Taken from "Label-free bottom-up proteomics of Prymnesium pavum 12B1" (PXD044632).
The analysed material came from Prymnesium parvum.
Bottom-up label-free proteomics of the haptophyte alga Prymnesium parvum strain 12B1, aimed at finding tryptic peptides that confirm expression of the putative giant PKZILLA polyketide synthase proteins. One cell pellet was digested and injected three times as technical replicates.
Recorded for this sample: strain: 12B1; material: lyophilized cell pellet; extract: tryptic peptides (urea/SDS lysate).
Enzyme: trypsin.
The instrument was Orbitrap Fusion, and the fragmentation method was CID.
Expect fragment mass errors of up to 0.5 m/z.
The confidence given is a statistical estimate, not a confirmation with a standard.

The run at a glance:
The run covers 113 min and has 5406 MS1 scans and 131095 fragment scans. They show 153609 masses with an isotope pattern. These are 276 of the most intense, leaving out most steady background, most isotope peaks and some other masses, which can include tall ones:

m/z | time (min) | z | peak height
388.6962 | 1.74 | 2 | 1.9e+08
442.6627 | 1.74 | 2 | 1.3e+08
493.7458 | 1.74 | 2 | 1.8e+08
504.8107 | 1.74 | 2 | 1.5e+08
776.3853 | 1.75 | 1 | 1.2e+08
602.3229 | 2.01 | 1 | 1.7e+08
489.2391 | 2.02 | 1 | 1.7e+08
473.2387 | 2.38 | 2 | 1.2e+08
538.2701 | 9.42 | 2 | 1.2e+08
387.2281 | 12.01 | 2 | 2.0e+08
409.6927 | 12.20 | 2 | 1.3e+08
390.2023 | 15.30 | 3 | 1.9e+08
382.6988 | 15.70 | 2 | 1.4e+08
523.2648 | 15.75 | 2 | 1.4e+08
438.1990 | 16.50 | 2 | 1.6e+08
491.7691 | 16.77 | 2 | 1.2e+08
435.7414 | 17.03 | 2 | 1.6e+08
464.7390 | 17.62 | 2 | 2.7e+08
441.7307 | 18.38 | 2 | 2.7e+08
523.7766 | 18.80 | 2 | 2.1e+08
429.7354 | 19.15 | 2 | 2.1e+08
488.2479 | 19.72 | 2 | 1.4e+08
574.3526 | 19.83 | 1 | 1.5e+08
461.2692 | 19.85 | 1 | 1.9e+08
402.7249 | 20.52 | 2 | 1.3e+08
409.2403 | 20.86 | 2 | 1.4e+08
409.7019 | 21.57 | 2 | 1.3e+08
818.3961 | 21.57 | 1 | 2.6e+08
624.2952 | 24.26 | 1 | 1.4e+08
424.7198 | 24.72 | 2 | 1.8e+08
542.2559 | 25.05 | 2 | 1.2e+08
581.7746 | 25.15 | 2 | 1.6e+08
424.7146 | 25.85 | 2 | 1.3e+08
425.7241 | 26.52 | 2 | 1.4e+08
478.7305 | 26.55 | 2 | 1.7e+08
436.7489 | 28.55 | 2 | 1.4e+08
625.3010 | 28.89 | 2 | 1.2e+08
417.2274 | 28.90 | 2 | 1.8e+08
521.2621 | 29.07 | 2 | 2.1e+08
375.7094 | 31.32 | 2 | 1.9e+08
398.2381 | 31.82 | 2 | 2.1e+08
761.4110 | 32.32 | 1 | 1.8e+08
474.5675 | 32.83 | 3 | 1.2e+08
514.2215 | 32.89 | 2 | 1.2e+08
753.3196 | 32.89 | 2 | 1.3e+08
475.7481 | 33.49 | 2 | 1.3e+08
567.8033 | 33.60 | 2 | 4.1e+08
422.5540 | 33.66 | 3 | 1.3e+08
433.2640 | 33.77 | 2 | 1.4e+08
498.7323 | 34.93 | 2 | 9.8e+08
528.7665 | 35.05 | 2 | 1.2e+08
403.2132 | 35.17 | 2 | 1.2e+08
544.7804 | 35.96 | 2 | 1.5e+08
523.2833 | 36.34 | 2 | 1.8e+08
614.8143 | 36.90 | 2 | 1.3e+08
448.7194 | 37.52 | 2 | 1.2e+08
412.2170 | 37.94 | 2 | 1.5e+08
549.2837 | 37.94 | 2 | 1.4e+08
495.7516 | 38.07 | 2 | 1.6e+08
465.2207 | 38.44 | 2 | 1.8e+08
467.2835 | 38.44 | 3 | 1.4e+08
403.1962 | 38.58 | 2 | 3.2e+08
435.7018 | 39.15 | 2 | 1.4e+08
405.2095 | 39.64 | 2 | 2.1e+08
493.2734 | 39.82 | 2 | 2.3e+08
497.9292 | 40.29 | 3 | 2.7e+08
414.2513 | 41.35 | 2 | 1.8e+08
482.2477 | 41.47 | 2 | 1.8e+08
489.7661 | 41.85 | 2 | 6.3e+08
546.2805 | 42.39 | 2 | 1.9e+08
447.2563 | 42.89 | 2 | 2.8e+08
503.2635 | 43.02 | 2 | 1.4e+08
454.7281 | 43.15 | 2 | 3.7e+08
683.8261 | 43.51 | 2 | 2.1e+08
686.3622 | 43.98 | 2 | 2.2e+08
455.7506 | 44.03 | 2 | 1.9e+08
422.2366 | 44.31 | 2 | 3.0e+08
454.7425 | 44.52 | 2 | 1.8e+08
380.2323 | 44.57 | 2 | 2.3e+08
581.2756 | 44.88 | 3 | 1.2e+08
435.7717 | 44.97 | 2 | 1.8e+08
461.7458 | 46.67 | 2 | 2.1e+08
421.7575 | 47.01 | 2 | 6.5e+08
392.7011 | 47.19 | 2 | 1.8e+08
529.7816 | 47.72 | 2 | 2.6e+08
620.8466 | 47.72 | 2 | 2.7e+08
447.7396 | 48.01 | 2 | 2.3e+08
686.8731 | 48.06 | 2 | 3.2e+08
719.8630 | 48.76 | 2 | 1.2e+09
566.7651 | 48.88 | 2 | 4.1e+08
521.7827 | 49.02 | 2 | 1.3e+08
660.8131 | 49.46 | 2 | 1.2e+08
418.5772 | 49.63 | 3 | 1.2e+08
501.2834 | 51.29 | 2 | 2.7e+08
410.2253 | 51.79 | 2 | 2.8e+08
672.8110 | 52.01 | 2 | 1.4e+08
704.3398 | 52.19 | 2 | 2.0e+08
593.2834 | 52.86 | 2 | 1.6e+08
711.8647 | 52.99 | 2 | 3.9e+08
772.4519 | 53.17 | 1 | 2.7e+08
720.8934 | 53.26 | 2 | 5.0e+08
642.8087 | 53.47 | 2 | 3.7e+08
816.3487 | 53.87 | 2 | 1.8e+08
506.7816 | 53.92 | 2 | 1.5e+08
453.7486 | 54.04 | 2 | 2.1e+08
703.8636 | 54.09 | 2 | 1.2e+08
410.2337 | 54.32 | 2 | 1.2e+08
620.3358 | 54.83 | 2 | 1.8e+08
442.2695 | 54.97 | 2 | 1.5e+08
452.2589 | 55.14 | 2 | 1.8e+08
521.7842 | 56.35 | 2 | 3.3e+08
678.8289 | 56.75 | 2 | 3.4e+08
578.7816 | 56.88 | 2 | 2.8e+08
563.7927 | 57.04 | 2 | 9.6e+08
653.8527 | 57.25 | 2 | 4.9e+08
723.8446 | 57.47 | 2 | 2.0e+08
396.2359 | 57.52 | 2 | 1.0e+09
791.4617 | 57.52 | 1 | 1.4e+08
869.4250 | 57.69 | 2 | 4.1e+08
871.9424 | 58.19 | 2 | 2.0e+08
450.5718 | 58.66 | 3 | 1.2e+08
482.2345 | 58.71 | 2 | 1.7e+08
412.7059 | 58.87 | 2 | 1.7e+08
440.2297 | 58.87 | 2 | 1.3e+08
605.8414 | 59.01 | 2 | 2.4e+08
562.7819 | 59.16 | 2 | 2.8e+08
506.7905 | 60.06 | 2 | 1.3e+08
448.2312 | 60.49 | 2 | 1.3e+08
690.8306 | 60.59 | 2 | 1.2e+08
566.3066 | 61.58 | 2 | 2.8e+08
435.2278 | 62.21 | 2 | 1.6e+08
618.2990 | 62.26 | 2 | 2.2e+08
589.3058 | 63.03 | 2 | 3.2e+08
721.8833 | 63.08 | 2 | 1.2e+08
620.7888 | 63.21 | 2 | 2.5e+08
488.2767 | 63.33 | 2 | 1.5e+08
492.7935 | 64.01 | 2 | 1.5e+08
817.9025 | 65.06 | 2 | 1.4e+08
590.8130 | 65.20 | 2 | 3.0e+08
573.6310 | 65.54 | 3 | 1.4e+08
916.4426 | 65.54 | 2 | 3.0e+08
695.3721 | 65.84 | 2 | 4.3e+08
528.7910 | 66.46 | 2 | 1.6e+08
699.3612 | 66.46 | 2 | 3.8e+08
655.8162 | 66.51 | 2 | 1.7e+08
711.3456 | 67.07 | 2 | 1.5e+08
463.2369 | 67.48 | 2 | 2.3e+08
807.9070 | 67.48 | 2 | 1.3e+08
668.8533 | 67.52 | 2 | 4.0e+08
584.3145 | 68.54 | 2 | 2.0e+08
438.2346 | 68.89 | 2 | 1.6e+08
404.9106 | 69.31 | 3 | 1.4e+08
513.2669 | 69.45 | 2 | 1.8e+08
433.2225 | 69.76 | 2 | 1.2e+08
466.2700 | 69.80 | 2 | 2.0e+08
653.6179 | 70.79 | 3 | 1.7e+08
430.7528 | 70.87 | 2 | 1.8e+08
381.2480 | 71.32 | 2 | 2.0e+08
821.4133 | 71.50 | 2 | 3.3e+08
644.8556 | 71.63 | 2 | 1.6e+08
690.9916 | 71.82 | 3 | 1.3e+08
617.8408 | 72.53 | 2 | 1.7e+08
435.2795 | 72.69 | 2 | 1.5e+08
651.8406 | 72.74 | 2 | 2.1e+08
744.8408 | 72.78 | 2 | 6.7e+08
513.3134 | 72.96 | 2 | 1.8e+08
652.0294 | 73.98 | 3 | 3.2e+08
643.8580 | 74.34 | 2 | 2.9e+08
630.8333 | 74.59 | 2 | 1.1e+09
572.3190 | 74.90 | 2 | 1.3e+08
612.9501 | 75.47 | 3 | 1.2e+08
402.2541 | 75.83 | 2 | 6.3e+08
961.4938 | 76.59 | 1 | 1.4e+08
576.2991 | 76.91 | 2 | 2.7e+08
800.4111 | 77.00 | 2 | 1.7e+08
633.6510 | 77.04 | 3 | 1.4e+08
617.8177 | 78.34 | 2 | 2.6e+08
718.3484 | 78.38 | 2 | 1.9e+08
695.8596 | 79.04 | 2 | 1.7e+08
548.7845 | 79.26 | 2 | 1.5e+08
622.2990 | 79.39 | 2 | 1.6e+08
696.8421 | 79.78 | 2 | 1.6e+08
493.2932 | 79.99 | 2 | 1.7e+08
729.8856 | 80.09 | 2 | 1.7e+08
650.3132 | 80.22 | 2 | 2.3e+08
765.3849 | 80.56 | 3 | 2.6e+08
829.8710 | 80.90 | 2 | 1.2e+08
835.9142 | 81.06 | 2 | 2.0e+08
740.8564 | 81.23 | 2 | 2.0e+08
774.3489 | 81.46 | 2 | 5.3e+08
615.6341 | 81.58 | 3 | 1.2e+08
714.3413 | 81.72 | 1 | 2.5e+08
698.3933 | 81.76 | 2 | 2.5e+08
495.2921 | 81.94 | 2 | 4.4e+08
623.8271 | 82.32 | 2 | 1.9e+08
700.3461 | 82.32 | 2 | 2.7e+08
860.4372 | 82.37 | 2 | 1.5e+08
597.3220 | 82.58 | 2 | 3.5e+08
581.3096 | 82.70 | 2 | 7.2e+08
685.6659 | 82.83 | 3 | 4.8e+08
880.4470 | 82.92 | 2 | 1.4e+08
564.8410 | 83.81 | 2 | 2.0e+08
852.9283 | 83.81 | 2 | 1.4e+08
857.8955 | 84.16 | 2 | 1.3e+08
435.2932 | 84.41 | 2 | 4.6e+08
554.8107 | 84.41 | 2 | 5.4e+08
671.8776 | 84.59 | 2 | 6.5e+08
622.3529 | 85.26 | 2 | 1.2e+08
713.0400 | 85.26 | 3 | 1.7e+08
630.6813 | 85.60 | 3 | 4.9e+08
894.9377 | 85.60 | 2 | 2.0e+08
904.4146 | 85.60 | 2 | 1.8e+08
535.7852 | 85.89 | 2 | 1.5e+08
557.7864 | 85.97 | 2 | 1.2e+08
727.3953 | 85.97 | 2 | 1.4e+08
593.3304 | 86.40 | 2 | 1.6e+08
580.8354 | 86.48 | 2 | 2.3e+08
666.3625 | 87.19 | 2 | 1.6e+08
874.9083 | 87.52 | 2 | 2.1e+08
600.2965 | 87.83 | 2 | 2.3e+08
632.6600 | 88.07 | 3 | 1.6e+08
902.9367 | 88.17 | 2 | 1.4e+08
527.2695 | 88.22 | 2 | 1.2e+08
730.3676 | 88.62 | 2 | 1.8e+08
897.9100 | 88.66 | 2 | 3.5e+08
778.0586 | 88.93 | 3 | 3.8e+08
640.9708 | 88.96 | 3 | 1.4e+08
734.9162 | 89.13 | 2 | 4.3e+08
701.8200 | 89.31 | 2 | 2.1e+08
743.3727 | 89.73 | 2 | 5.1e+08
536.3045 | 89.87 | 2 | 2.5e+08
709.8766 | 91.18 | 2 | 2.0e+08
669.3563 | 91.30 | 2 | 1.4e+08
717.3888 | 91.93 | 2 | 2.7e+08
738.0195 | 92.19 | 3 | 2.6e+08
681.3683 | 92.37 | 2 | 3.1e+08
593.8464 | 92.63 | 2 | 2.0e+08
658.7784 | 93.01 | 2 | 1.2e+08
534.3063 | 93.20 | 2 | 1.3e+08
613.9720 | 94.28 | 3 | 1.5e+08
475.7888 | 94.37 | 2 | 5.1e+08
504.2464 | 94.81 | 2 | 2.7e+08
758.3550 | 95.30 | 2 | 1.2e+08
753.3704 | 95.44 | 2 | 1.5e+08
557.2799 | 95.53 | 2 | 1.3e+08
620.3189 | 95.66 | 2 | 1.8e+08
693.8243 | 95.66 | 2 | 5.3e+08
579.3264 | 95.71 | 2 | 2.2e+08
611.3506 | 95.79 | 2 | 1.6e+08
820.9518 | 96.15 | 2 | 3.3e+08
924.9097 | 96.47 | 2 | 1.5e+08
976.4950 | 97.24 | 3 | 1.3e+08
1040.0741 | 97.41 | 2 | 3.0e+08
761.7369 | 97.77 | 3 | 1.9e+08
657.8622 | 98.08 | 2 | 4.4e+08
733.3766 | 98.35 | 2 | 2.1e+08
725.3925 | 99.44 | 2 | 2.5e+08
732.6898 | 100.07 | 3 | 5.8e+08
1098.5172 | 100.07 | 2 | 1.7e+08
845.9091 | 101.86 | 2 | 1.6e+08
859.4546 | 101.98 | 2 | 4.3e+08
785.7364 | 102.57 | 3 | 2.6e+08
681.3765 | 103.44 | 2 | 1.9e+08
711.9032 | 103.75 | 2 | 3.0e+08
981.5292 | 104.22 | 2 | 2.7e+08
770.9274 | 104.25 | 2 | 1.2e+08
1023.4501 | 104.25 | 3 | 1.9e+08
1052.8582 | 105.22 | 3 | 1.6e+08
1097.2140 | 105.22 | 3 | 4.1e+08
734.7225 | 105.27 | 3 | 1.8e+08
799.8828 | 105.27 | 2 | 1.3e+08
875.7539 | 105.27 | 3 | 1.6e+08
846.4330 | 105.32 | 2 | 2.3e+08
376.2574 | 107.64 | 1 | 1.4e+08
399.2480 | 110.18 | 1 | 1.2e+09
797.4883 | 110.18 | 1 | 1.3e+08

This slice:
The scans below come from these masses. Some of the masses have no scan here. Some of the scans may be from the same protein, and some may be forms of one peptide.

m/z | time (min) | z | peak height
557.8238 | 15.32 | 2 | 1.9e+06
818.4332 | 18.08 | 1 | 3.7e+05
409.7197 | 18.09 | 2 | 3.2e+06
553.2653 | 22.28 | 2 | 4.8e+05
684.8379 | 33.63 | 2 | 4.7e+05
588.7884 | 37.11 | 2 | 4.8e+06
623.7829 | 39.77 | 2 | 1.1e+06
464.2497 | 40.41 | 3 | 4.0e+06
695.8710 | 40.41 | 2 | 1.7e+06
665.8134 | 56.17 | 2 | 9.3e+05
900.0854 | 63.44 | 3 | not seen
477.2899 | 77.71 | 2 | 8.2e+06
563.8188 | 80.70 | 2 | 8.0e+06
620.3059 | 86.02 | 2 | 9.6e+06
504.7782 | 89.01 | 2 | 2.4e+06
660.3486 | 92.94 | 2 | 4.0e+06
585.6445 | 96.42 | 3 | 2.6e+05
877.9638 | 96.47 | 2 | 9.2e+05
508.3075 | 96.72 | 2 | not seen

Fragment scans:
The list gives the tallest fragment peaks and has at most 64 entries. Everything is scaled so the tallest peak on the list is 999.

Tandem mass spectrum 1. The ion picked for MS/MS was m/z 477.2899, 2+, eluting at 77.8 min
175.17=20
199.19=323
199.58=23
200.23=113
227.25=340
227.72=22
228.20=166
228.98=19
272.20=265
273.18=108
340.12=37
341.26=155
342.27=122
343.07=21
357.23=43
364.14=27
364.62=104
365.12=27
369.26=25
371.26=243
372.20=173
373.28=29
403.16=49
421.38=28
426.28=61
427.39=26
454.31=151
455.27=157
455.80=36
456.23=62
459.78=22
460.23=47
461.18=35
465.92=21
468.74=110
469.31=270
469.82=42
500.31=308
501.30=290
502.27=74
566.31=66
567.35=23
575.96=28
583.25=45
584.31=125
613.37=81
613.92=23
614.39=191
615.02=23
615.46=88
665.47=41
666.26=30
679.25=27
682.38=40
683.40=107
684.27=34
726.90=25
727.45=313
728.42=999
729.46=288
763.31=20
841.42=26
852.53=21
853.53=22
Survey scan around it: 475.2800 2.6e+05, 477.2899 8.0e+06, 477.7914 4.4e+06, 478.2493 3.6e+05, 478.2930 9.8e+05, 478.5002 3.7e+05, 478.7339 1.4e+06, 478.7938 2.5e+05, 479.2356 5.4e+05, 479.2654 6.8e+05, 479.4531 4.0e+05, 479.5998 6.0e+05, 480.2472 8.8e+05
Proposed sequence: LLNLEVPR
Probability correct: 0.99
Not ruled out: none
Peak labels: 175.17 = y1; 199.19 = a2; 227.25 = b2; 272.20 = y2; 341.26 = b3; 371.26 = y3; 426.28 = a4; 454.31 = b4; 500.31 = y4; 566.31 = b5-NH3; 567.35 = b5-NH3 isotope; 613.37 = y5; 665.47 = b6-NH3; 682.38 = b6; 727.45 = y6

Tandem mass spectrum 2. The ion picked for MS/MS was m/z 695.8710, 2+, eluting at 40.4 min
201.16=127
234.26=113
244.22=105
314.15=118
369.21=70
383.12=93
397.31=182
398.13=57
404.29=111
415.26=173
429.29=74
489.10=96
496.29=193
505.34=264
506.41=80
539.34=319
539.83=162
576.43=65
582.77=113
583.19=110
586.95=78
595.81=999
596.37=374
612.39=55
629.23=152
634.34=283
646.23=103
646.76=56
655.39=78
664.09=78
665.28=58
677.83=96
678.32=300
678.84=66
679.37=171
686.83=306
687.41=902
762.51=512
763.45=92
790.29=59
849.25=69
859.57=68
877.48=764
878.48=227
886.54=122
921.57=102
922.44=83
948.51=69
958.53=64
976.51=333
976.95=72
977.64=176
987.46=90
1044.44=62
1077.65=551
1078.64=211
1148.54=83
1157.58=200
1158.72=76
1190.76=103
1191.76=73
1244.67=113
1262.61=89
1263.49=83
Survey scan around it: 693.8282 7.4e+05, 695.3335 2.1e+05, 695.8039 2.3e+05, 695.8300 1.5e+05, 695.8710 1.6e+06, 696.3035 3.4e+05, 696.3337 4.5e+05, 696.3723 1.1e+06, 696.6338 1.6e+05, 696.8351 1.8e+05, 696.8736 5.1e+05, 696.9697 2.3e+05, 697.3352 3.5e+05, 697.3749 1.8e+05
Proposed sequence: AEITVDKETGLSK
Probability correct: 0.99
Not ruled out: none
Peak labels: 201.16 = b2; 234.26 = y2; 314.15 = b3; 397.31 = b4-H2O; 398.13 = b4-H2O isotope; 404.29 = y4; 415.26 = b4; 489.10 = y9²⁺; 496.29 = b5-H2O; 505.34 = y5; 506.41 = y5 isotope; 539.34 = y10²⁺; 586.95 = y11-H2O²⁺; 595.81 = y11²⁺; 629.23 = b6; 634.34 = y6; 686.83 = parent-H2O²⁺; 762.51 = y7; 763.45 = y7 isotope; 859.57 = y8-H2O; 877.48 = y8; 878.48 = y8 isotope; 886.54 = b8; 958.53 = y9-H2O; 976.51 = y9; 987.46 = b9; 1044.44 = b10; 1077.65 = y10; 1078.64 = y10 isotope; 1157.58 = b11; 1158.72 = b11 isotope; 1190.76 = y11; 1191.76 = y11 isotope; 1244.67 = b12

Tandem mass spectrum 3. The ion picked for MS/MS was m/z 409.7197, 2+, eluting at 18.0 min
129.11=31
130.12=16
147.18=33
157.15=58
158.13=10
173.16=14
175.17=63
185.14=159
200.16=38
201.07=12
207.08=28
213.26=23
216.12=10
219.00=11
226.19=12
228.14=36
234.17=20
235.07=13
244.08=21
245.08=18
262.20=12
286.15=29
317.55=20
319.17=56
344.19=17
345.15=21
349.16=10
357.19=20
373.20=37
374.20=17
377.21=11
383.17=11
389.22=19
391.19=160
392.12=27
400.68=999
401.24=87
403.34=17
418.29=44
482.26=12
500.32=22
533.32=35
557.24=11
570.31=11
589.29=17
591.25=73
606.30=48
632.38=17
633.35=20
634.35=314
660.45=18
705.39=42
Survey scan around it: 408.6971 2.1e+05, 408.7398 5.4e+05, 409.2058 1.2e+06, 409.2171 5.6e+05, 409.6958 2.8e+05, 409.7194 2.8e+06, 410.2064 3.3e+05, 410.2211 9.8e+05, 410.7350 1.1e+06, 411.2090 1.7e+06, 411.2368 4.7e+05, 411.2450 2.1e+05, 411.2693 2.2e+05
Proposed sequence: IATDVGSR
Probability correct: 0.99
Not ruled out: none
Peak labels: 175.17 = y1; 185.14 = b2; 244.08 = y2-H2O; 286.15 = b3; 319.17 = y3; 373.20 = a4; 400.68 = parent-H2O²⁺; 418.29 = y4; 500.32 = b5; 533.32 = y5; 634.35 = y6; 705.39 = y7

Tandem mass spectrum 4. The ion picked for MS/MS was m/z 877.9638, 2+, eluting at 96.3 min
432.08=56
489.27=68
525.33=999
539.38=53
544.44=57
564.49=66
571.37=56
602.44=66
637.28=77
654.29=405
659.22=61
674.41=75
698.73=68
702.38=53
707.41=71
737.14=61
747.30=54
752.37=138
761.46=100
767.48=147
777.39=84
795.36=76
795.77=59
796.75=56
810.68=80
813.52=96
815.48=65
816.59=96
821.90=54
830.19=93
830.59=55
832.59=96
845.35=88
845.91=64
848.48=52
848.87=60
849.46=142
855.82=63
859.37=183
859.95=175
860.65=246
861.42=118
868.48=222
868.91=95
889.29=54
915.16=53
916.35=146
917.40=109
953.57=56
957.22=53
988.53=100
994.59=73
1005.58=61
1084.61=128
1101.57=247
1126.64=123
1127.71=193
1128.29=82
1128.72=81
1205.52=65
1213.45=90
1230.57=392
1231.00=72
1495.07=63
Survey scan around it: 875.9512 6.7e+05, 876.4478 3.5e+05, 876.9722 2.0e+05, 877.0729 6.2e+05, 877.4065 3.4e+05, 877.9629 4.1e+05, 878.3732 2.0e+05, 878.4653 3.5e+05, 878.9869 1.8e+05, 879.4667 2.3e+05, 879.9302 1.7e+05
Proposed sequence: IM[+15.9949]VQC[+57.0215]LNLLEPGPVR
Probability correct: 0.99
Not ruled out: none
Peak labels: 525.33 = y5; 637.28 = y6-NH3; 654.29 = y6; 761.46 = b6; 767.48 = y7; 868.91 = parent-H2O²⁺; 988.53 = b8; 994.59 = y9; 1084.61 = b9-NH3; 1101.57 = b9; 1230.57 = b10

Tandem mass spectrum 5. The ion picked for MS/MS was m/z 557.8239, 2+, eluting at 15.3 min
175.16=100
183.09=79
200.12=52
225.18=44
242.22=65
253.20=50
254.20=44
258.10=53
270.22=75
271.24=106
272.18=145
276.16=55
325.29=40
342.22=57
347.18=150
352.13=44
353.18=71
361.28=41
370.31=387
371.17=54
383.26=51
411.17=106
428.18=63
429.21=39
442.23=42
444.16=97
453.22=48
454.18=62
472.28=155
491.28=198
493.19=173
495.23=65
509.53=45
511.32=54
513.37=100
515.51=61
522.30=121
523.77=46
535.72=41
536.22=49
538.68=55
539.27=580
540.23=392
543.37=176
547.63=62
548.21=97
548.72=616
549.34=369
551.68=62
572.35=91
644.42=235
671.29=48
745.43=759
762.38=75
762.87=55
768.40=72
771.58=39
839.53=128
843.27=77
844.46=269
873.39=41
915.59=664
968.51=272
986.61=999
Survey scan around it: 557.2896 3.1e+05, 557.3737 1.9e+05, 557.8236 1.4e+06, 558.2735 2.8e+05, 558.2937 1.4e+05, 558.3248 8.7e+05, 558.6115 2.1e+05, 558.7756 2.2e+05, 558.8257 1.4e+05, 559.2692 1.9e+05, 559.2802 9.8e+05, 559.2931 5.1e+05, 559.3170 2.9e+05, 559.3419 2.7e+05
Proposed sequence: KAAVTTPVAEK
Probability correct: 0.99
Not ruled out: none
Peak labels: 183.09 = b2-NH3; 200.12 = b2; 253.20 = b3-H2O; 258.10 = y2-H2O; 271.24 = b3; 272.18 = y5²⁺; 276.16 = y2; 342.22 = a4; 347.18 = y3; 353.18 = b4-NH3; 370.31 = b4; 371.17 = b4 isotope; 543.37 = y5; 548.72 = parent-H2O²⁺; 572.35 = b6; 644.42 = y6; 745.43 = y7; 768.40 = b8; 839.53 = b9; 844.46 = y8; 915.59 = y9; 968.51 = b10; 986.61 = y10

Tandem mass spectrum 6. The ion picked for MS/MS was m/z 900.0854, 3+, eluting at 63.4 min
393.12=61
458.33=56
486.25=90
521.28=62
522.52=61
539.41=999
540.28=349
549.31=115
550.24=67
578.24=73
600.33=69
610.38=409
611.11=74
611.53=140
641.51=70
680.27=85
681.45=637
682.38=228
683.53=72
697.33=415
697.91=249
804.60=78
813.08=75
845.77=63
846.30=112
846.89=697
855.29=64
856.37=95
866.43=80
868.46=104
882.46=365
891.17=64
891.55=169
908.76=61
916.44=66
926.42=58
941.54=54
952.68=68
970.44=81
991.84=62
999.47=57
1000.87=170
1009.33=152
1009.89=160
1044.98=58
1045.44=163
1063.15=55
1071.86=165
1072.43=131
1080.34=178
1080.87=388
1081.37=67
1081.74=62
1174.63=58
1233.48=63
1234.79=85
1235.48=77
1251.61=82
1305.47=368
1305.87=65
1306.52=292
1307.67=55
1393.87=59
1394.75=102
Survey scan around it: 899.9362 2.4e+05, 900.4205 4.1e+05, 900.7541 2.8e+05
Proposed sequence: SSSYDAANHETAAPTDGDNLAAPPVVK
Probability correct: 0.90
Not ruled out: none
Peak labels: 539.41 = y5; 610.38 = y6; 611.11 = b6; 681.45 = y7; 697.33 = y14²⁺; 891.55 = y9-NH3; 908.76 = y9; 916.44 = b9-NH3; 1009.89 = b20²⁺; 1045.44 = b10-NH3 or b21²⁺; 1080.34 = y22²⁺ or b22²⁺; 1234.79 = b12; 1305.47 = b13; 1393.87 = y14

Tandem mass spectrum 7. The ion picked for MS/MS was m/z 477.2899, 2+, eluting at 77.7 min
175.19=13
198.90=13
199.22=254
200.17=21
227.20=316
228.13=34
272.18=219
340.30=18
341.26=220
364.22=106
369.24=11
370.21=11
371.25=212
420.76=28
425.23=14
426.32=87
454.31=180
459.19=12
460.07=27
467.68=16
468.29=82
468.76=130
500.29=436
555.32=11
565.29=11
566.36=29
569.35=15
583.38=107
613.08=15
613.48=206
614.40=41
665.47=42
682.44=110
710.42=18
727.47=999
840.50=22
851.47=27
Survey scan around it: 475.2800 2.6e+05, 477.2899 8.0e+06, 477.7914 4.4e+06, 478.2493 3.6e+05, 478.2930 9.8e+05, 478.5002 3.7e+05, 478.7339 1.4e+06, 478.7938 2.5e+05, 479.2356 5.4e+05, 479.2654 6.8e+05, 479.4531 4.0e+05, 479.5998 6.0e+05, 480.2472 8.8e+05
The same precursor as scan 1 and at about the same time. Recurring here: scan 1's b4, b6, y1, y2, y3, y4, y5 and y6.
Proposed sequence: LLNLEVPR
Probability correct: 0.99
Not ruled out: none
Peak labels: 175.19 = y1; 199.22 = a2; 227.20 = b2; 272.18 = y2; 341.26 = b3; 364.22 = y6²⁺; 371.25 = y3; 420.76 = y7²⁺; 426.32 = a4; 454.31 = b4; 468.29 = parent-H2O²⁺; 500.29 = y4; 566.36 = b5-NH3; 583.38 = b5; 613.48 = y5; 614.40 = y5 isotope; 665.47 = b6-NH3; 682.44 = b6; 727.47 = y6; 840.50 = y7

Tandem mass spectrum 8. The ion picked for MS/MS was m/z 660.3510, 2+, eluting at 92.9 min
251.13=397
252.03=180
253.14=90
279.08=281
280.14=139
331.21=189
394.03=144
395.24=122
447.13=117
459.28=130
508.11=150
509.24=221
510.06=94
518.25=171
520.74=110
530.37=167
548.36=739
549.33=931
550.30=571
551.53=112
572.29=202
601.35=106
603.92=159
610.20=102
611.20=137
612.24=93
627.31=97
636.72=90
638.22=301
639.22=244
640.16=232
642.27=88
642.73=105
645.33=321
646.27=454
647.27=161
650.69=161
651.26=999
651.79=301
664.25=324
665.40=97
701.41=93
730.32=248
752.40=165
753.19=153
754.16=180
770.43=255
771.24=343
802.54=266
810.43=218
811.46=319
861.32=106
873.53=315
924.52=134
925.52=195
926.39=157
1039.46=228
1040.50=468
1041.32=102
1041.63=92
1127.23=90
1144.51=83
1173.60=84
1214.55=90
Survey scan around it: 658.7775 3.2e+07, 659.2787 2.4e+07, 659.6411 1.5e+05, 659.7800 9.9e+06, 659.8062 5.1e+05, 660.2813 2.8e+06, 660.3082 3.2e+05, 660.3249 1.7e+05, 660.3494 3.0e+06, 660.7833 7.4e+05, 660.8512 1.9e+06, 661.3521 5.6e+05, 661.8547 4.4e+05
Proposed sequence: [+42.0106]-AFWATEIKPSK
Probability correct: 0.99
Not ruled out: none
Peak labels: 331.21 = y3; 447.13 = b3; 459.28 = y4; 518.25 = b4; 530.37 = y9²⁺; 572.29 = y5; 601.35 = b5-H2O; 603.92 = y10²⁺; 651.26 = parent-H2O²⁺; 701.41 = y6; 730.32 = b6-H2O; 802.54 = y7; 861.32 = b7; 873.53 = y8; 1173.60 = b10

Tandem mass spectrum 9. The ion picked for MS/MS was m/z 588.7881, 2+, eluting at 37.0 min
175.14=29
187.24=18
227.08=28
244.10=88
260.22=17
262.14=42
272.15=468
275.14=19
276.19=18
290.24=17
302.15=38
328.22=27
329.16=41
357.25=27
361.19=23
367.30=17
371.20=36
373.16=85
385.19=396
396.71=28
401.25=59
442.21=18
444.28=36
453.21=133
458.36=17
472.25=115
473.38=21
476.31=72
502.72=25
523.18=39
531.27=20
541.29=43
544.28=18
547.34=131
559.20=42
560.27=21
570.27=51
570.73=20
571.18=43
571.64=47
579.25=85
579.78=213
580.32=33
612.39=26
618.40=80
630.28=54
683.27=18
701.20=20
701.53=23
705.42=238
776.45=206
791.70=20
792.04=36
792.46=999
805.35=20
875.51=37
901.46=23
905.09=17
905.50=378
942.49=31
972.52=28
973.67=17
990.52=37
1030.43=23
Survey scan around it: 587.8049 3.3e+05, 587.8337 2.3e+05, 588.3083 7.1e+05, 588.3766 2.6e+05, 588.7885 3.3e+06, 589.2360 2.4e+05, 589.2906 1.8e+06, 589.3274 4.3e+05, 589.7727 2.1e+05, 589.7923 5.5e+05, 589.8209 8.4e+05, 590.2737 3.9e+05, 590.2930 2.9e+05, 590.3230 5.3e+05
Proposed sequence: VSDVASAADVSR
Probability correct: 0.90
Not ruled out: none
Peak labels: 175.14 = y1; 244.10 = y2-H2O; 262.14 = y2; 302.15 = b3; 361.19 = y3; 373.16 = a4; 401.25 = b4; 444.28 = a5; 472.25 = b5; 473.38 = b5 isotope; 476.31 = y4; 541.29 = b6-H2O; 547.34 = y5; 559.20 = b6; 579.78 = parent-H2O²⁺; 612.39 = b7-H2O; 618.40 = y6; 630.28 = b7; 701.53 = b8; 705.42 = y7; 776.45 = y8; 875.51 = y9; 972.52 = y10-H2O; 973.67 = y10-H2O isotope; 990.52 = y10

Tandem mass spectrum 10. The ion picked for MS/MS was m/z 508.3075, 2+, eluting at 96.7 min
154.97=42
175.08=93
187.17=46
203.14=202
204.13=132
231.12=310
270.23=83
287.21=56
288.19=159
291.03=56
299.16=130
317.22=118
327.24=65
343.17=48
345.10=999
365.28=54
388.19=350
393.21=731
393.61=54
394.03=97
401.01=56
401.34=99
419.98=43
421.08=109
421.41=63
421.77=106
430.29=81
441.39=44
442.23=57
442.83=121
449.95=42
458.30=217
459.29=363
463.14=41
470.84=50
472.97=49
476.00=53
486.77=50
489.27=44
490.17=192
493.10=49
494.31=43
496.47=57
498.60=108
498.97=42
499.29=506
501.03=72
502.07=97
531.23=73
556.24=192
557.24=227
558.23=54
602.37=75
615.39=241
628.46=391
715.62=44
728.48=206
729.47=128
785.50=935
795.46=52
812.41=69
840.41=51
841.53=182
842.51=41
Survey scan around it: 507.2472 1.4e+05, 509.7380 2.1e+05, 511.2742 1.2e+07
Proposed sequence: SSLLNALIGK
Probability correct: 0.99
Not ruled out: none
Peak labels: 175.08 = b2; 187.17 = y2-NH3; 204.13 = y2; 270.23 = b3-H2O; 288.19 = b3; 317.22 = y3; 401.34 = b4; 421.77 = y8²⁺; 430.29 = y4; 499.29 = parent-H2O²⁺; 615.39 = y6; 728.48 = y7; 795.46 = b8-NH3; 812.41 = b8; 841.53 = y8; 842.51 = y8 isotope

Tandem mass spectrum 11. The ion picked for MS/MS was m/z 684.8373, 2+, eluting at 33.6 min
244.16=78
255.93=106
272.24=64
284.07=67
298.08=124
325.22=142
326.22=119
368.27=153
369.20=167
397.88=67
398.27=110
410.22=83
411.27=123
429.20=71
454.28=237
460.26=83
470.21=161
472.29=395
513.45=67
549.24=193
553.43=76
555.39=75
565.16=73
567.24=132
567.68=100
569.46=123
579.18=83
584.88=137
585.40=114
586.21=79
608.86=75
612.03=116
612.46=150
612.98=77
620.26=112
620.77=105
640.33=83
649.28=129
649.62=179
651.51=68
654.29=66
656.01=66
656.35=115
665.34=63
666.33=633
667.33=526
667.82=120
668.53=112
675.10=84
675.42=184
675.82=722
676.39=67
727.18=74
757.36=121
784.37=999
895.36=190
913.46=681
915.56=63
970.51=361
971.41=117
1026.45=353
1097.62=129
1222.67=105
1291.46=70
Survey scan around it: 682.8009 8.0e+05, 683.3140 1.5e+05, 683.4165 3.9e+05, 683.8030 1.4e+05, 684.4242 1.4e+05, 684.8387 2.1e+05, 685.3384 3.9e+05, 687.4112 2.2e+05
Proposed sequence: LSAALEGDAAGEHK
Probability correct: 0.99
Not ruled out: none
Peak labels: 244.16 = a3; 272.24 = b3; 284.07 = y2; 325.22 = b4-H2O; 470.21 = y4; 549.24 = y11²⁺; 567.24 = b6-H2O; 584.88 = y12²⁺; 585.40 = b6; 612.46 = y6; 675.82 = parent-H2O²⁺; 727.18 = y7; 757.36 = b8; 784.37 = y8; 895.36 = y9-H2O; 913.46 = y9; 1026.45 = y10; 1097.62 = y11; 1222.67 = b13

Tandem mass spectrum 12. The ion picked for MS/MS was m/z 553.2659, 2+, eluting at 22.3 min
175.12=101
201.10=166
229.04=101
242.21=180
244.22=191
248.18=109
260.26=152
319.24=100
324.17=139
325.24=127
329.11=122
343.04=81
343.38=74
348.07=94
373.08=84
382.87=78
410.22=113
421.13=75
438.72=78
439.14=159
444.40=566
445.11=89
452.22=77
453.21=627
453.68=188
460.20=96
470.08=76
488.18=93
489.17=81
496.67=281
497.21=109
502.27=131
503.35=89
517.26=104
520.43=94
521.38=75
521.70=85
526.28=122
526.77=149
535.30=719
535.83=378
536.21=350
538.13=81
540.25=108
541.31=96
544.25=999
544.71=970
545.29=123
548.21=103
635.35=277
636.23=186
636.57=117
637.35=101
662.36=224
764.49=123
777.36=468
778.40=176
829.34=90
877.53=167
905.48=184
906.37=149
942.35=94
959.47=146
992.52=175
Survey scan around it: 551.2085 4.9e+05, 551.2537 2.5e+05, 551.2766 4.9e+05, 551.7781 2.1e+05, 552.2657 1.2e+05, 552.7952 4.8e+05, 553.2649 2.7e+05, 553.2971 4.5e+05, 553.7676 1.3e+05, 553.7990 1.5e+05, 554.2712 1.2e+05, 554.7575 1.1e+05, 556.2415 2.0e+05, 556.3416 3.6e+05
Proposed sequence: LSQDC[+57.0215]NQLK
Probability correct: 0.99
Not ruled out: none
Peak labels: 201.10 = b2; 242.21 = y2-H2O; 260.26 = y2; 329.11 = b3; 444.40 = b4 or y7-H2O²⁺; 453.21 = y7²⁺; 502.27 = y4; 544.25 = parent-H2O²⁺; 662.36 = y5; 777.36 = y6; 778.40 = y6 isotope; 829.34 = b7-NH3; 905.48 = y7; 959.47 = b8; 992.52 = y8

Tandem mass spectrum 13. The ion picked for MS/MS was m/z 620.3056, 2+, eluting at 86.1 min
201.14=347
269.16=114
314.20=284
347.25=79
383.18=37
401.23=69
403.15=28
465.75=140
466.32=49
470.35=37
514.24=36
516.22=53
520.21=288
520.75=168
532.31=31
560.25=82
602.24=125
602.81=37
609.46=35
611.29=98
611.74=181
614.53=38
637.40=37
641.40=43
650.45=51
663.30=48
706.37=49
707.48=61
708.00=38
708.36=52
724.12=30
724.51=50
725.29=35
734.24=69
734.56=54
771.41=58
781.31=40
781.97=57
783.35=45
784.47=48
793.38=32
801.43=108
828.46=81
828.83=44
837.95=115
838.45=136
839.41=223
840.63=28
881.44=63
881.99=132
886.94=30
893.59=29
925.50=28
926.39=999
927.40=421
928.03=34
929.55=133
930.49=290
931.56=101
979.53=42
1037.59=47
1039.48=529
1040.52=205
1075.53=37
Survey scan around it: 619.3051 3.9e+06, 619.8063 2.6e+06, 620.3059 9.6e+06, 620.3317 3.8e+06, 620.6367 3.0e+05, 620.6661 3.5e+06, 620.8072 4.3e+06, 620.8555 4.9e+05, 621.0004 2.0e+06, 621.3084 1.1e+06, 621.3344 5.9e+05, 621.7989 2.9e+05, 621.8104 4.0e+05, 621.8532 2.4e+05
Proposed sequence: SLISDDDFSIK
Probability correct: 0.99
Not ruled out: none
Peak labels: 201.14 = b2; 314.20 = b3; 347.25 = y3; 383.18 = b4-H2O; 401.23 = b4; 516.22 = b5; 520.21 = y9²⁺; 609.46 = y5; 611.29 = parent-H2O²⁺; 706.37 = y6-H2O; 839.41 = y7; 926.39 = y8; 927.40 = y8 isotope; 1039.48 = y9; 1040.52 = y9 isotope; 1075.53 = b10-H2O

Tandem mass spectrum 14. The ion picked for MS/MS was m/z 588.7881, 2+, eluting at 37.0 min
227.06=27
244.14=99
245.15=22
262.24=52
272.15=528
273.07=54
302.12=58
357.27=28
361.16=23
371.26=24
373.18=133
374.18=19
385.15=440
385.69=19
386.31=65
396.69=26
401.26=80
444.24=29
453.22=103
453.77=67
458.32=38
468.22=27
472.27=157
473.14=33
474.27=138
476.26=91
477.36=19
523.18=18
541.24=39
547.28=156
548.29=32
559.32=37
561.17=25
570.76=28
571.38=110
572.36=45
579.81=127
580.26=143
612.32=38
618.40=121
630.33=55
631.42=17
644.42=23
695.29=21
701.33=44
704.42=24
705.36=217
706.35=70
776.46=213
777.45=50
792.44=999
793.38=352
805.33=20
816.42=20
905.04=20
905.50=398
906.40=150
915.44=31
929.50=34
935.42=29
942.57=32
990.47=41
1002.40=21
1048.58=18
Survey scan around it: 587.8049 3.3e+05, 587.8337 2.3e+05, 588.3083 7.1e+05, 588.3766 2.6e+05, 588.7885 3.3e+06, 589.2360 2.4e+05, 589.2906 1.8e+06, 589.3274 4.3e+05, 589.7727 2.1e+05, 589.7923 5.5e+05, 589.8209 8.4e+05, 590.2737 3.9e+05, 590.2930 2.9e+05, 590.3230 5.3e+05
The same precursor as scan 9 and at about the same time. Recurring here: that scan's y2, y3, y4, y5, y6, y7, y8 and y10.
Proposed sequence: VSDVASAADVSR
Probability correct: 0.90
Not ruled out: none
Peak labels: 244.14 = y2-H2O; 262.24 = y2; 302.12 = b3; 361.16 = y3; 373.18 = a4; 401.26 = b4; 444.24 = a5; 458.32 = y4-H2O; 472.27 = b5; 473.14 = b5 isotope; 476.26 = y4; 477.36 = y4 isotope; 541.24 = b6-H2O; 547.28 = y5; 548.29 = y5 isotope; 559.32 = b6; 579.81 = parent-H2O²⁺; 612.32 = b7-H2O; 618.40 = y6; 630.33 = b7; 631.42 = b7 isotope; 701.33 = b8; 705.36 = y7; 706.35 = y7 isotope; 776.46 = y8; 777.45 = y8 isotope; 816.42 = b9; 915.44 = b10; 990.47 = y10; 1002.40 = b11

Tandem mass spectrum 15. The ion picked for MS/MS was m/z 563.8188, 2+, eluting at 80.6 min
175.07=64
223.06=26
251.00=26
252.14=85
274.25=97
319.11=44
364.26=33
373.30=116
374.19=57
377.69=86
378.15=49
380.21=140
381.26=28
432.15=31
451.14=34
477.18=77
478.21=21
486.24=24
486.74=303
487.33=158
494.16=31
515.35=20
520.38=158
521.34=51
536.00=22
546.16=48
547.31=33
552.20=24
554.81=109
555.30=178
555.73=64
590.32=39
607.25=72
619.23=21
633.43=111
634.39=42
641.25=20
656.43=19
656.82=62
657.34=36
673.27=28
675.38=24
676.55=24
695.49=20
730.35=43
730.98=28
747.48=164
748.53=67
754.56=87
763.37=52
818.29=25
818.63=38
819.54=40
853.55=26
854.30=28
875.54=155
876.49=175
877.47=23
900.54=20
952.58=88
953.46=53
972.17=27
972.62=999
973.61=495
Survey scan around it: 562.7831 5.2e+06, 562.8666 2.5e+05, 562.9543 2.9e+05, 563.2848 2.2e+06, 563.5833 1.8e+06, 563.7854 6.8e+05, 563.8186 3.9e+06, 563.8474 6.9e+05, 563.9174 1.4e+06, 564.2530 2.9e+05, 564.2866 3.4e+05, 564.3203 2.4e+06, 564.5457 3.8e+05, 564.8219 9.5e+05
Proposed sequence: GPPGANLFVVR
Probability correct: 0.99
Not ruled out: none
Peak labels: 175.07 = y1; 252.14 = b3; 274.25 = y2; 373.30 = y3; 380.21 = b5; 381.26 = b5 isotope; 477.18 = b6-NH3; 478.21 = b6-NH3 isotope; 486.74 = y9²⁺; 520.38 = y4; 521.34 = y4 isotope; 554.81 = parent-H2O²⁺; 590.32 = b7-NH3; 607.25 = b7; 633.43 = y5; 634.39 = y5 isotope; 747.48 = y6; 748.53 = y6 isotope; 754.56 = b8; 818.63 = y7; 853.55 = b9; 875.54 = y8; 952.58 = b10; 953.46 = b10 isotope; 972.62 = y9; 973.61 = y9 isotope

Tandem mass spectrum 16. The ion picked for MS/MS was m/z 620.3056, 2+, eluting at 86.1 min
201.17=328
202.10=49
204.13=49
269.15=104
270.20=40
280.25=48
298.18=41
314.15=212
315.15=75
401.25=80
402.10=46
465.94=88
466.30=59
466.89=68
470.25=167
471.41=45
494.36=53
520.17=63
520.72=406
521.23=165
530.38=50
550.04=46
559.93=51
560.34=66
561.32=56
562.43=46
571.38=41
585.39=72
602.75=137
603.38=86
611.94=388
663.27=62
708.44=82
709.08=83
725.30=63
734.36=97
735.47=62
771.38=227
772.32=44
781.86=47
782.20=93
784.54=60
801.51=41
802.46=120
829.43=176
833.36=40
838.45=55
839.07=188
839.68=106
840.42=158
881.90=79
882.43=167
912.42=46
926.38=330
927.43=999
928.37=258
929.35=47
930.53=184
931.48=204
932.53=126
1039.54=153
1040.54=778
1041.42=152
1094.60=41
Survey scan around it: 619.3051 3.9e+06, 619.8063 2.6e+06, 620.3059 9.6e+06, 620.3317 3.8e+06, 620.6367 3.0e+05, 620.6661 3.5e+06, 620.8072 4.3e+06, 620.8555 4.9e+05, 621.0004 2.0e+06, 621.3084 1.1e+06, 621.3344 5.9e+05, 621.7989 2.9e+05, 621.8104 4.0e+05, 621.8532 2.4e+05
The same precursor as scan 13 and at about the same time. Shared peaks include that scan's b2, b3, b4, y8 and y9.
Proposed sequence: SLISDDDFSIK
Probability correct: 0.90
Not ruled out: none
Peak labels: 201.17 = b2; 314.15 = b3; 401.25 = b4; 494.36 = y4; 520.72 = y9²⁺; 926.38 = y8; 1039.54 = y9

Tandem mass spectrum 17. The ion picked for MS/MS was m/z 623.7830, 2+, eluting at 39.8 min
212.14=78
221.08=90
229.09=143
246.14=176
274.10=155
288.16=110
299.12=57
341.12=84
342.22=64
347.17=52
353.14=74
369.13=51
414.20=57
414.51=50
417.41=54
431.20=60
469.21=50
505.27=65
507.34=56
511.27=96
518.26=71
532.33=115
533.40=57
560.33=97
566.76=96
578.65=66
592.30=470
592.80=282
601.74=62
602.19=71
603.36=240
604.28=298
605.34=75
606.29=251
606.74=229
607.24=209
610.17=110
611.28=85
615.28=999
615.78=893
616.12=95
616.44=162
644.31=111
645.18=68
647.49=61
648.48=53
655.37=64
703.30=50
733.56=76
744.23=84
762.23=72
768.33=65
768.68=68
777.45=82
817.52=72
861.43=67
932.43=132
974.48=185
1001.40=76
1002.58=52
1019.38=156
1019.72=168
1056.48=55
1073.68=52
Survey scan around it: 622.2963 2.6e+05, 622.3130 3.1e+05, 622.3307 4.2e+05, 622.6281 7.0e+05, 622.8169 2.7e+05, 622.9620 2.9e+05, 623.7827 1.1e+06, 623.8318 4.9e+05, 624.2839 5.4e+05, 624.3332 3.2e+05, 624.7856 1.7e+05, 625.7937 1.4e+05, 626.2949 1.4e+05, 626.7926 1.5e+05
Proposed sequence: NNSDNVADEIR
Probability correct: 0.99
Not ruled out: none
Peak labels: 212.14 = b2-NH3; 229.09 = b2; 288.16 = a3 or y2; 299.12 = b3-NH3; 414.20 = b4-NH3; 417.41 = y3; 431.20 = b4; 532.33 = y4; 566.76 = y10²⁺; 603.36 = y5; 615.28 = parent-H2O²⁺; 644.31 = b6; 1001.40 = y9-NH3; 1002.58 = y9-NH3 isotope

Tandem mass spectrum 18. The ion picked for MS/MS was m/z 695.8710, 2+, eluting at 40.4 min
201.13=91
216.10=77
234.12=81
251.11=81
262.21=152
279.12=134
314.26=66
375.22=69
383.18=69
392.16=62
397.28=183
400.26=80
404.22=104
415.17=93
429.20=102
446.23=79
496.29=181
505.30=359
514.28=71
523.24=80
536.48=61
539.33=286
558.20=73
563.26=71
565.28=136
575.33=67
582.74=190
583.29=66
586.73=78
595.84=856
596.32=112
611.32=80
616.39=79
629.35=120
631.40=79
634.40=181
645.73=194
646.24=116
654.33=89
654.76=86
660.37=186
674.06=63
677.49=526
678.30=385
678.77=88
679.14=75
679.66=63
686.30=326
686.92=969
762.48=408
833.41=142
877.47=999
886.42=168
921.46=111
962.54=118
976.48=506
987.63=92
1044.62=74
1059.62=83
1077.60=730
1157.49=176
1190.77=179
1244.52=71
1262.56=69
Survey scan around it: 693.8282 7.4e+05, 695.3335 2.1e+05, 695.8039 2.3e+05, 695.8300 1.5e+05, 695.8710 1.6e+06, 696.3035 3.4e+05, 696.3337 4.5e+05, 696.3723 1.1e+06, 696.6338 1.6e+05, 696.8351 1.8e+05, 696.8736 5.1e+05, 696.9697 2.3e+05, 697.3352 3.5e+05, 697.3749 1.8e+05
Same precursor as scan 2 and at about the same time. Shared peaks include that scan's y6, y7, y8, y9, y10, y10²⁺, y11 and y11²⁺.
Proposed sequence: AEITVDKETGLSK
Probability correct: 0.99
Not ruled out: none
Peak labels: 201.13 = b2; 216.10 = y2-H2O; 234.12 = y2; 314.26 = b3; 397.28 = b4-H2O; 404.22 = y4; 415.17 = b4; 496.29 = b5-H2O; 505.30 = y5; 514.28 = b5; 539.33 = y10²⁺; 595.84 = y11²⁺; 611.32 = b6-H2O; 616.39 = y6-H2O; 629.35 = b6; 634.40 = y6; 660.37 = y12²⁺; 686.92 = parent-H2O²⁺; 762.48 = y7; 877.47 = y8; 886.42 = b8; 976.48 = y9; 987.63 = b9; 1044.62 = b10; 1059.62 = y10-H2O; 1077.60 = y10; 1157.49 = b11; 1190.77 = y11; 1244.52 = b12

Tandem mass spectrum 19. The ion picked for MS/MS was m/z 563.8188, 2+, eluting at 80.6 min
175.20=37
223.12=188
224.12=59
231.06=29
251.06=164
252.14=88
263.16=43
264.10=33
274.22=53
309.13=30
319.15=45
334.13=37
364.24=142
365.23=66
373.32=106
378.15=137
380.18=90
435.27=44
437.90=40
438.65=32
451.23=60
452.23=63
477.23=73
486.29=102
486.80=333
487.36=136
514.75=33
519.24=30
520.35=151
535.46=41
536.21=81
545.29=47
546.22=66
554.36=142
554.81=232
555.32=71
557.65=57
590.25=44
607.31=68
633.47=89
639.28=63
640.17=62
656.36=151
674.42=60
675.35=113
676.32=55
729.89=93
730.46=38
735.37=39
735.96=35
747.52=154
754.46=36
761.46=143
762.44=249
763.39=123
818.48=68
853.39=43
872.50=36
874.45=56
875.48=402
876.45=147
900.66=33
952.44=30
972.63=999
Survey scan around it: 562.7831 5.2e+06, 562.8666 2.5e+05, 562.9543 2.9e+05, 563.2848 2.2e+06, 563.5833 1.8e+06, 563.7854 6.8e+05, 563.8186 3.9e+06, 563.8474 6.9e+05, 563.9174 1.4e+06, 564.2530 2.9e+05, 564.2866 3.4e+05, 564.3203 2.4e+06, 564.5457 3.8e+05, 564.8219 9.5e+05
Same precursor as scan 15 and at about the same time. The peaks in common include that scan's y3, y4, y5, y6, y7, y8, y9 and y9²⁺.
Proposed sequence: GPPGANLFVVR
Probability correct: 0.99
Not ruled out: none
Peak labels: 175.20 = y1; 252.14 = b3; 274.22 = y2; 309.13 = b4; 373.32 = y3; 380.18 = b5; 477.23 = b6-NH3; 486.80 = y9²⁺; 520.35 = y4; 535.46 = y10²⁺; 554.81 = parent-H2O²⁺; 590.25 = b7-NH3; 607.31 = b7; 633.47 = y5; 730.46 = y6-NH3; 747.52 = y6; 754.46 = b8; 818.48 = y7; 875.48 = y8; 876.45 = y8 isotope; 972.63 = y9

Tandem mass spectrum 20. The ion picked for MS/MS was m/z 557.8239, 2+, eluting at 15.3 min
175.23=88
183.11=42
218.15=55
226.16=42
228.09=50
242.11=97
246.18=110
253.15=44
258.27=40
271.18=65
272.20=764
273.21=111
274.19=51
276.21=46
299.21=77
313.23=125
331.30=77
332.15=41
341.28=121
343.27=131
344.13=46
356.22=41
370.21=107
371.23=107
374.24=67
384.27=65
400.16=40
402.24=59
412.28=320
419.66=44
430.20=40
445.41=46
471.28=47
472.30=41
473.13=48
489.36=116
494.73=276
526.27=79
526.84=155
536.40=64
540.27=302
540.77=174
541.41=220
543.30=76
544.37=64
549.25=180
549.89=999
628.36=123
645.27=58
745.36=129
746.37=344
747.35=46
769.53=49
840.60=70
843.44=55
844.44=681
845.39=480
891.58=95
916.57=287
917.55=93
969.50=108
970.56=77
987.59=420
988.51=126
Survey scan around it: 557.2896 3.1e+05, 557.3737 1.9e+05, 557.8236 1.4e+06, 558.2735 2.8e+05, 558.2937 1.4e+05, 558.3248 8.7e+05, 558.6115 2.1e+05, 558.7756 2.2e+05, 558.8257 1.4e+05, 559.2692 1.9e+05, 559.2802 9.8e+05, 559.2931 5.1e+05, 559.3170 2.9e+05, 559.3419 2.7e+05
The same precursor as scan 5 and at about the same time. Recurring here: that scan's b3, b4, y2, y5, y5²⁺, y7 and y8.
Proposed sequence: KAAVTTPVAEK
Probability correct: 0.99
Not ruled out: none
Peak labels: 183.11 = b2-NH3; 253.15 = b3-H2O; 271.18 = b3; 272.20 = y5²⁺; 276.21 = y2; 370.21 = b4; 471.28 = b5; 526.27 = y5-NH3; 543.30 = y5; 745.36 = y7; 844.44 = y8; 969.50 = y10-NH3; 970.56 = y10-NH3 isotope

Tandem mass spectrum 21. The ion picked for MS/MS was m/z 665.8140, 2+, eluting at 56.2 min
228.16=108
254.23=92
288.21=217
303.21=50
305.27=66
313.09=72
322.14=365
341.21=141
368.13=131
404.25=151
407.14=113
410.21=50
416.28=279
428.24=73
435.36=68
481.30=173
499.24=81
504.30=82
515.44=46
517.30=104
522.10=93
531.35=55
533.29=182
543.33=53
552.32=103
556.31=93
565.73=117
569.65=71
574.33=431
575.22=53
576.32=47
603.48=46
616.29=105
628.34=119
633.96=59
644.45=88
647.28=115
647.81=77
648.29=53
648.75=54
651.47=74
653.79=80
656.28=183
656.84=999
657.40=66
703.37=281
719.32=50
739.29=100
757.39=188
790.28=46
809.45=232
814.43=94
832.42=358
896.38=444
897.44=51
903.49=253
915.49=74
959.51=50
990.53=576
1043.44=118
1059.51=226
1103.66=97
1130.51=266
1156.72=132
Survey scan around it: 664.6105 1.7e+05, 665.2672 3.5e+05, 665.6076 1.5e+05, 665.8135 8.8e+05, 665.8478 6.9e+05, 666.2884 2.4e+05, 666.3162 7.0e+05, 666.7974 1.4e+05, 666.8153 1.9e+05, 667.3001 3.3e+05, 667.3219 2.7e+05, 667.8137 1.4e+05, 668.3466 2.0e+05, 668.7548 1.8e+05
Proposed sequence: VTAYSFEETQR
Probability correct: 0.99
Not ruled out: none
Peak labels: 254.23 = b3-H2O; 303.21 = y2; 404.25 = y3; 435.36 = b4; 504.30 = b5-H2O; 533.29 = y4; 565.73 = y9²⁺; 616.29 = y10²⁺; 651.47 = b6-H2O; 656.84 = parent-H2O²⁺; 809.45 = y6; 896.38 = y7; 897.44 = y7 isotope; 1059.51 = y8; 1130.51 = y9

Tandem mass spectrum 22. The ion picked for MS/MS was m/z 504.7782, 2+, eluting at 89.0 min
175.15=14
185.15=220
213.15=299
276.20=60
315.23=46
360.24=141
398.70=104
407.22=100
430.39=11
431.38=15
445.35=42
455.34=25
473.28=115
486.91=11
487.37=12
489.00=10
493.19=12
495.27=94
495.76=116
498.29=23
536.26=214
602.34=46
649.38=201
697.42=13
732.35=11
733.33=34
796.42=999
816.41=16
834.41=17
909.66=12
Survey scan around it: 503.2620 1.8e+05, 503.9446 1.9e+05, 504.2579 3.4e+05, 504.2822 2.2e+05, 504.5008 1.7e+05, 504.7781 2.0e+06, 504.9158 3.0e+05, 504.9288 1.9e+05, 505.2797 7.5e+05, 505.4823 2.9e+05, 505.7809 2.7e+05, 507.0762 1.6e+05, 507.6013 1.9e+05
Proposed sequence: VLFLEMTR
Probability correct: 0.99
Not ruled out: none
Peak labels: 175.15 = y1; 185.15 = a2; 213.15 = b2; 276.20 = y2; 360.24 = b3; 398.70 = y6²⁺; 407.22 = y3; 445.35 = a4; 473.28 = b4; 495.76 = parent-H2O²⁺; 536.26 = y4; 602.34 = b5; 649.38 = y5; 733.33 = b6; 796.42 = y6; 816.41 = b7-H2O; 834.41 = b7

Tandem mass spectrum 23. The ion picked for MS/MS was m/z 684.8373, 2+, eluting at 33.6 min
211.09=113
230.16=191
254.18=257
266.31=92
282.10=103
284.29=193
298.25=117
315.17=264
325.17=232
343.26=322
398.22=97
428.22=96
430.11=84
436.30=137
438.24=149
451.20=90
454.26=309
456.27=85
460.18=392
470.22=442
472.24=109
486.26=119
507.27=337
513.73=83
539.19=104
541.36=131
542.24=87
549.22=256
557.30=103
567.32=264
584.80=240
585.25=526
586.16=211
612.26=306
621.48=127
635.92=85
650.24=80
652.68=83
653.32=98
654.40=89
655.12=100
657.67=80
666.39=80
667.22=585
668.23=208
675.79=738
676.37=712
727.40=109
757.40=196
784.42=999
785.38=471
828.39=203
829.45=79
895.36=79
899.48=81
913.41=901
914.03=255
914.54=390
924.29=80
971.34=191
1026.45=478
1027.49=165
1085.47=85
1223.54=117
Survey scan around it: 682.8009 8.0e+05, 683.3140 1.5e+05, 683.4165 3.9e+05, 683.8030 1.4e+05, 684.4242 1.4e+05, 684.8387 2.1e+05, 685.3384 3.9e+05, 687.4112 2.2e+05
Same precursor as scan 11 and at about the same time. Shared peaks include scan 11's y4, y6, y7, y8, y9, y10, y11²⁺ and y12²⁺.
Proposed sequence: LSAALEGDAAGEHK
Probability correct: 0.99
Not ruled out: none
Peak labels: 254.18 = b3-H2O; 284.29 = y2; 315.17 = a4; 325.17 = b4-H2O; 343.26 = b4; 428.22 = a5; 438.24 = b5-H2O; 456.27 = b5; 470.22 = y4; 513.73 = y10²⁺; 541.36 = y5; 549.22 = y11²⁺; 557.30 = a6; 567.32 = b6-H2O; 584.80 = y12²⁺; 585.25 = b6; 586.16 = b6 isotope; 612.26 = y6; 675.79 = parent-H2O²⁺; 727.40 = y7; 757.40 = b8; 784.42 = y8; 785.38 = y8 isotope; 828.39 = b9; 829.45 = b9 isotope; 895.36 = y9-H2O; 899.48 = b10; 913.41 = y9; 1026.45 = y10; 1027.49 = y10 isotope; 1085.47 = b12

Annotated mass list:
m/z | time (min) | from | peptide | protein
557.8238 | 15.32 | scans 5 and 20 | KAAVTTPVAEK | Myb-like domain-containing protein (A0AB34JCA4)
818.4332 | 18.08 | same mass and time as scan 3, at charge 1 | IATDVGSR | Myb-like domain-containing protein (A0AB34JCA4)
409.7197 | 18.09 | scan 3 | IATDVGSR | Myb-like domain-containing protein (A0AB34JCA4)
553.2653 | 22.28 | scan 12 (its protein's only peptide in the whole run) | LSQDC[+57.0215]NQLK | Endonuclease (A0AB34IVI4) (rests on one peptide)
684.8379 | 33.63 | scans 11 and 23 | LSAALEGDAAGEHK | Uncharacterized protein (A0AB34JTI3)
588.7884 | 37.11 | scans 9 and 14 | VSDVASAADVSR | Small ribosomal subunit protein mS29 (A0AB34IPZ9)
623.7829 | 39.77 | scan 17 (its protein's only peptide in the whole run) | NNSDNVADEIR | 6-phosphofructo-2-kinase domain-containing protein (A0AB34IFD4) (rests on one peptide)
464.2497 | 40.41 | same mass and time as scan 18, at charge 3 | AEITVDKETGLSK | Uncharacterized protein (A0AB34JTI3)
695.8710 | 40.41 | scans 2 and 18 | AEITVDKETGLSK | Uncharacterized protein (A0AB34JTI3)
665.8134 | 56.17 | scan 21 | VTAYSFEETQR | Small ribosomal subunit protein mS29 (A0AB34IPZ9)
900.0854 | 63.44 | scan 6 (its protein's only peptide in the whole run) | SSSYDAANHETAAPTDGDNLAAPPVVK | Mechanosensitive ion channel MscS domain-containing protein (A0AB34JJS4) (rests on one peptide)
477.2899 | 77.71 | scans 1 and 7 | LLNLEVPR | NADH-quinone oxidoreductase subunit D domain-containing protein (A0AB34JTI2)
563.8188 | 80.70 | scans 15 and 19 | GPPGANLFVVR | Uncharacterized protein (A0AB34JTI3)
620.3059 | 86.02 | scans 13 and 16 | SLISDDDFSIK | NADH-quinone oxidoreductase subunit D domain-containing protein (A0AB34JTI2)
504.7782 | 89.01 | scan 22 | VLFLEMTR | NADH-quinone oxidoreductase subunit D domain-containing protein (A0AB34JTI2)
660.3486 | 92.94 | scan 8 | [+42.0106]-AFWATEIKPSK | Myb-like domain-containing protein (A0AB34JCA4)
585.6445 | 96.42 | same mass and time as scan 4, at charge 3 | IM[+15.9949]VQC[+57.0215]LNLLEPGPVR | NADH-quinone oxidoreductase subunit D domain-containing protein (A0AB34JTI2)
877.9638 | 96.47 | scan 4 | IM[+15.9949]VQC[+57.0215]LNLLEPGPVR | NADH-quinone oxidoreductase subunit D domain-containing protein (A0AB34JTI2)
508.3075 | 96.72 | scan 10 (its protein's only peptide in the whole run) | SSLLNALIGK | EngB-type G domain-containing protein (A0AB34JC40) (rests on one peptide)

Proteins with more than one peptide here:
- Scans 1, 4, 7, 13, 16 and 22: 4 peptides of NADH-quinone oxidoreductase subunit D domain-containing protein (AB1Y20_019179, A0AB34JTI2). These scans cover residues 56-66, 146-153, 160-167 and 331-345 of its 451 residues.
- Scans 2, 11, 15, 18, 19 and 23: 3 peptides of Uncharacterized protein (AB1Y20_019231, A0AB34JTI3). These scans cover residues 41-54, 344-354 and 382-394 of its 434 residues.
- Scans 3, 5, 8 and 20: 3 peptides of Myb-like domain-containing protein (AB1Y20_002753, A0AB34JCA4). These scans cover residues 2-12, 206-216 and 284-291 of its 303 residues.
- Scans 9, 14 and 21: 2 peptides of Small ribosomal subunit protein mS29 (AB1Y20_012110, A0AB34IPZ9). These scans cover residues 20-31 and 404-414 of its 461 residues.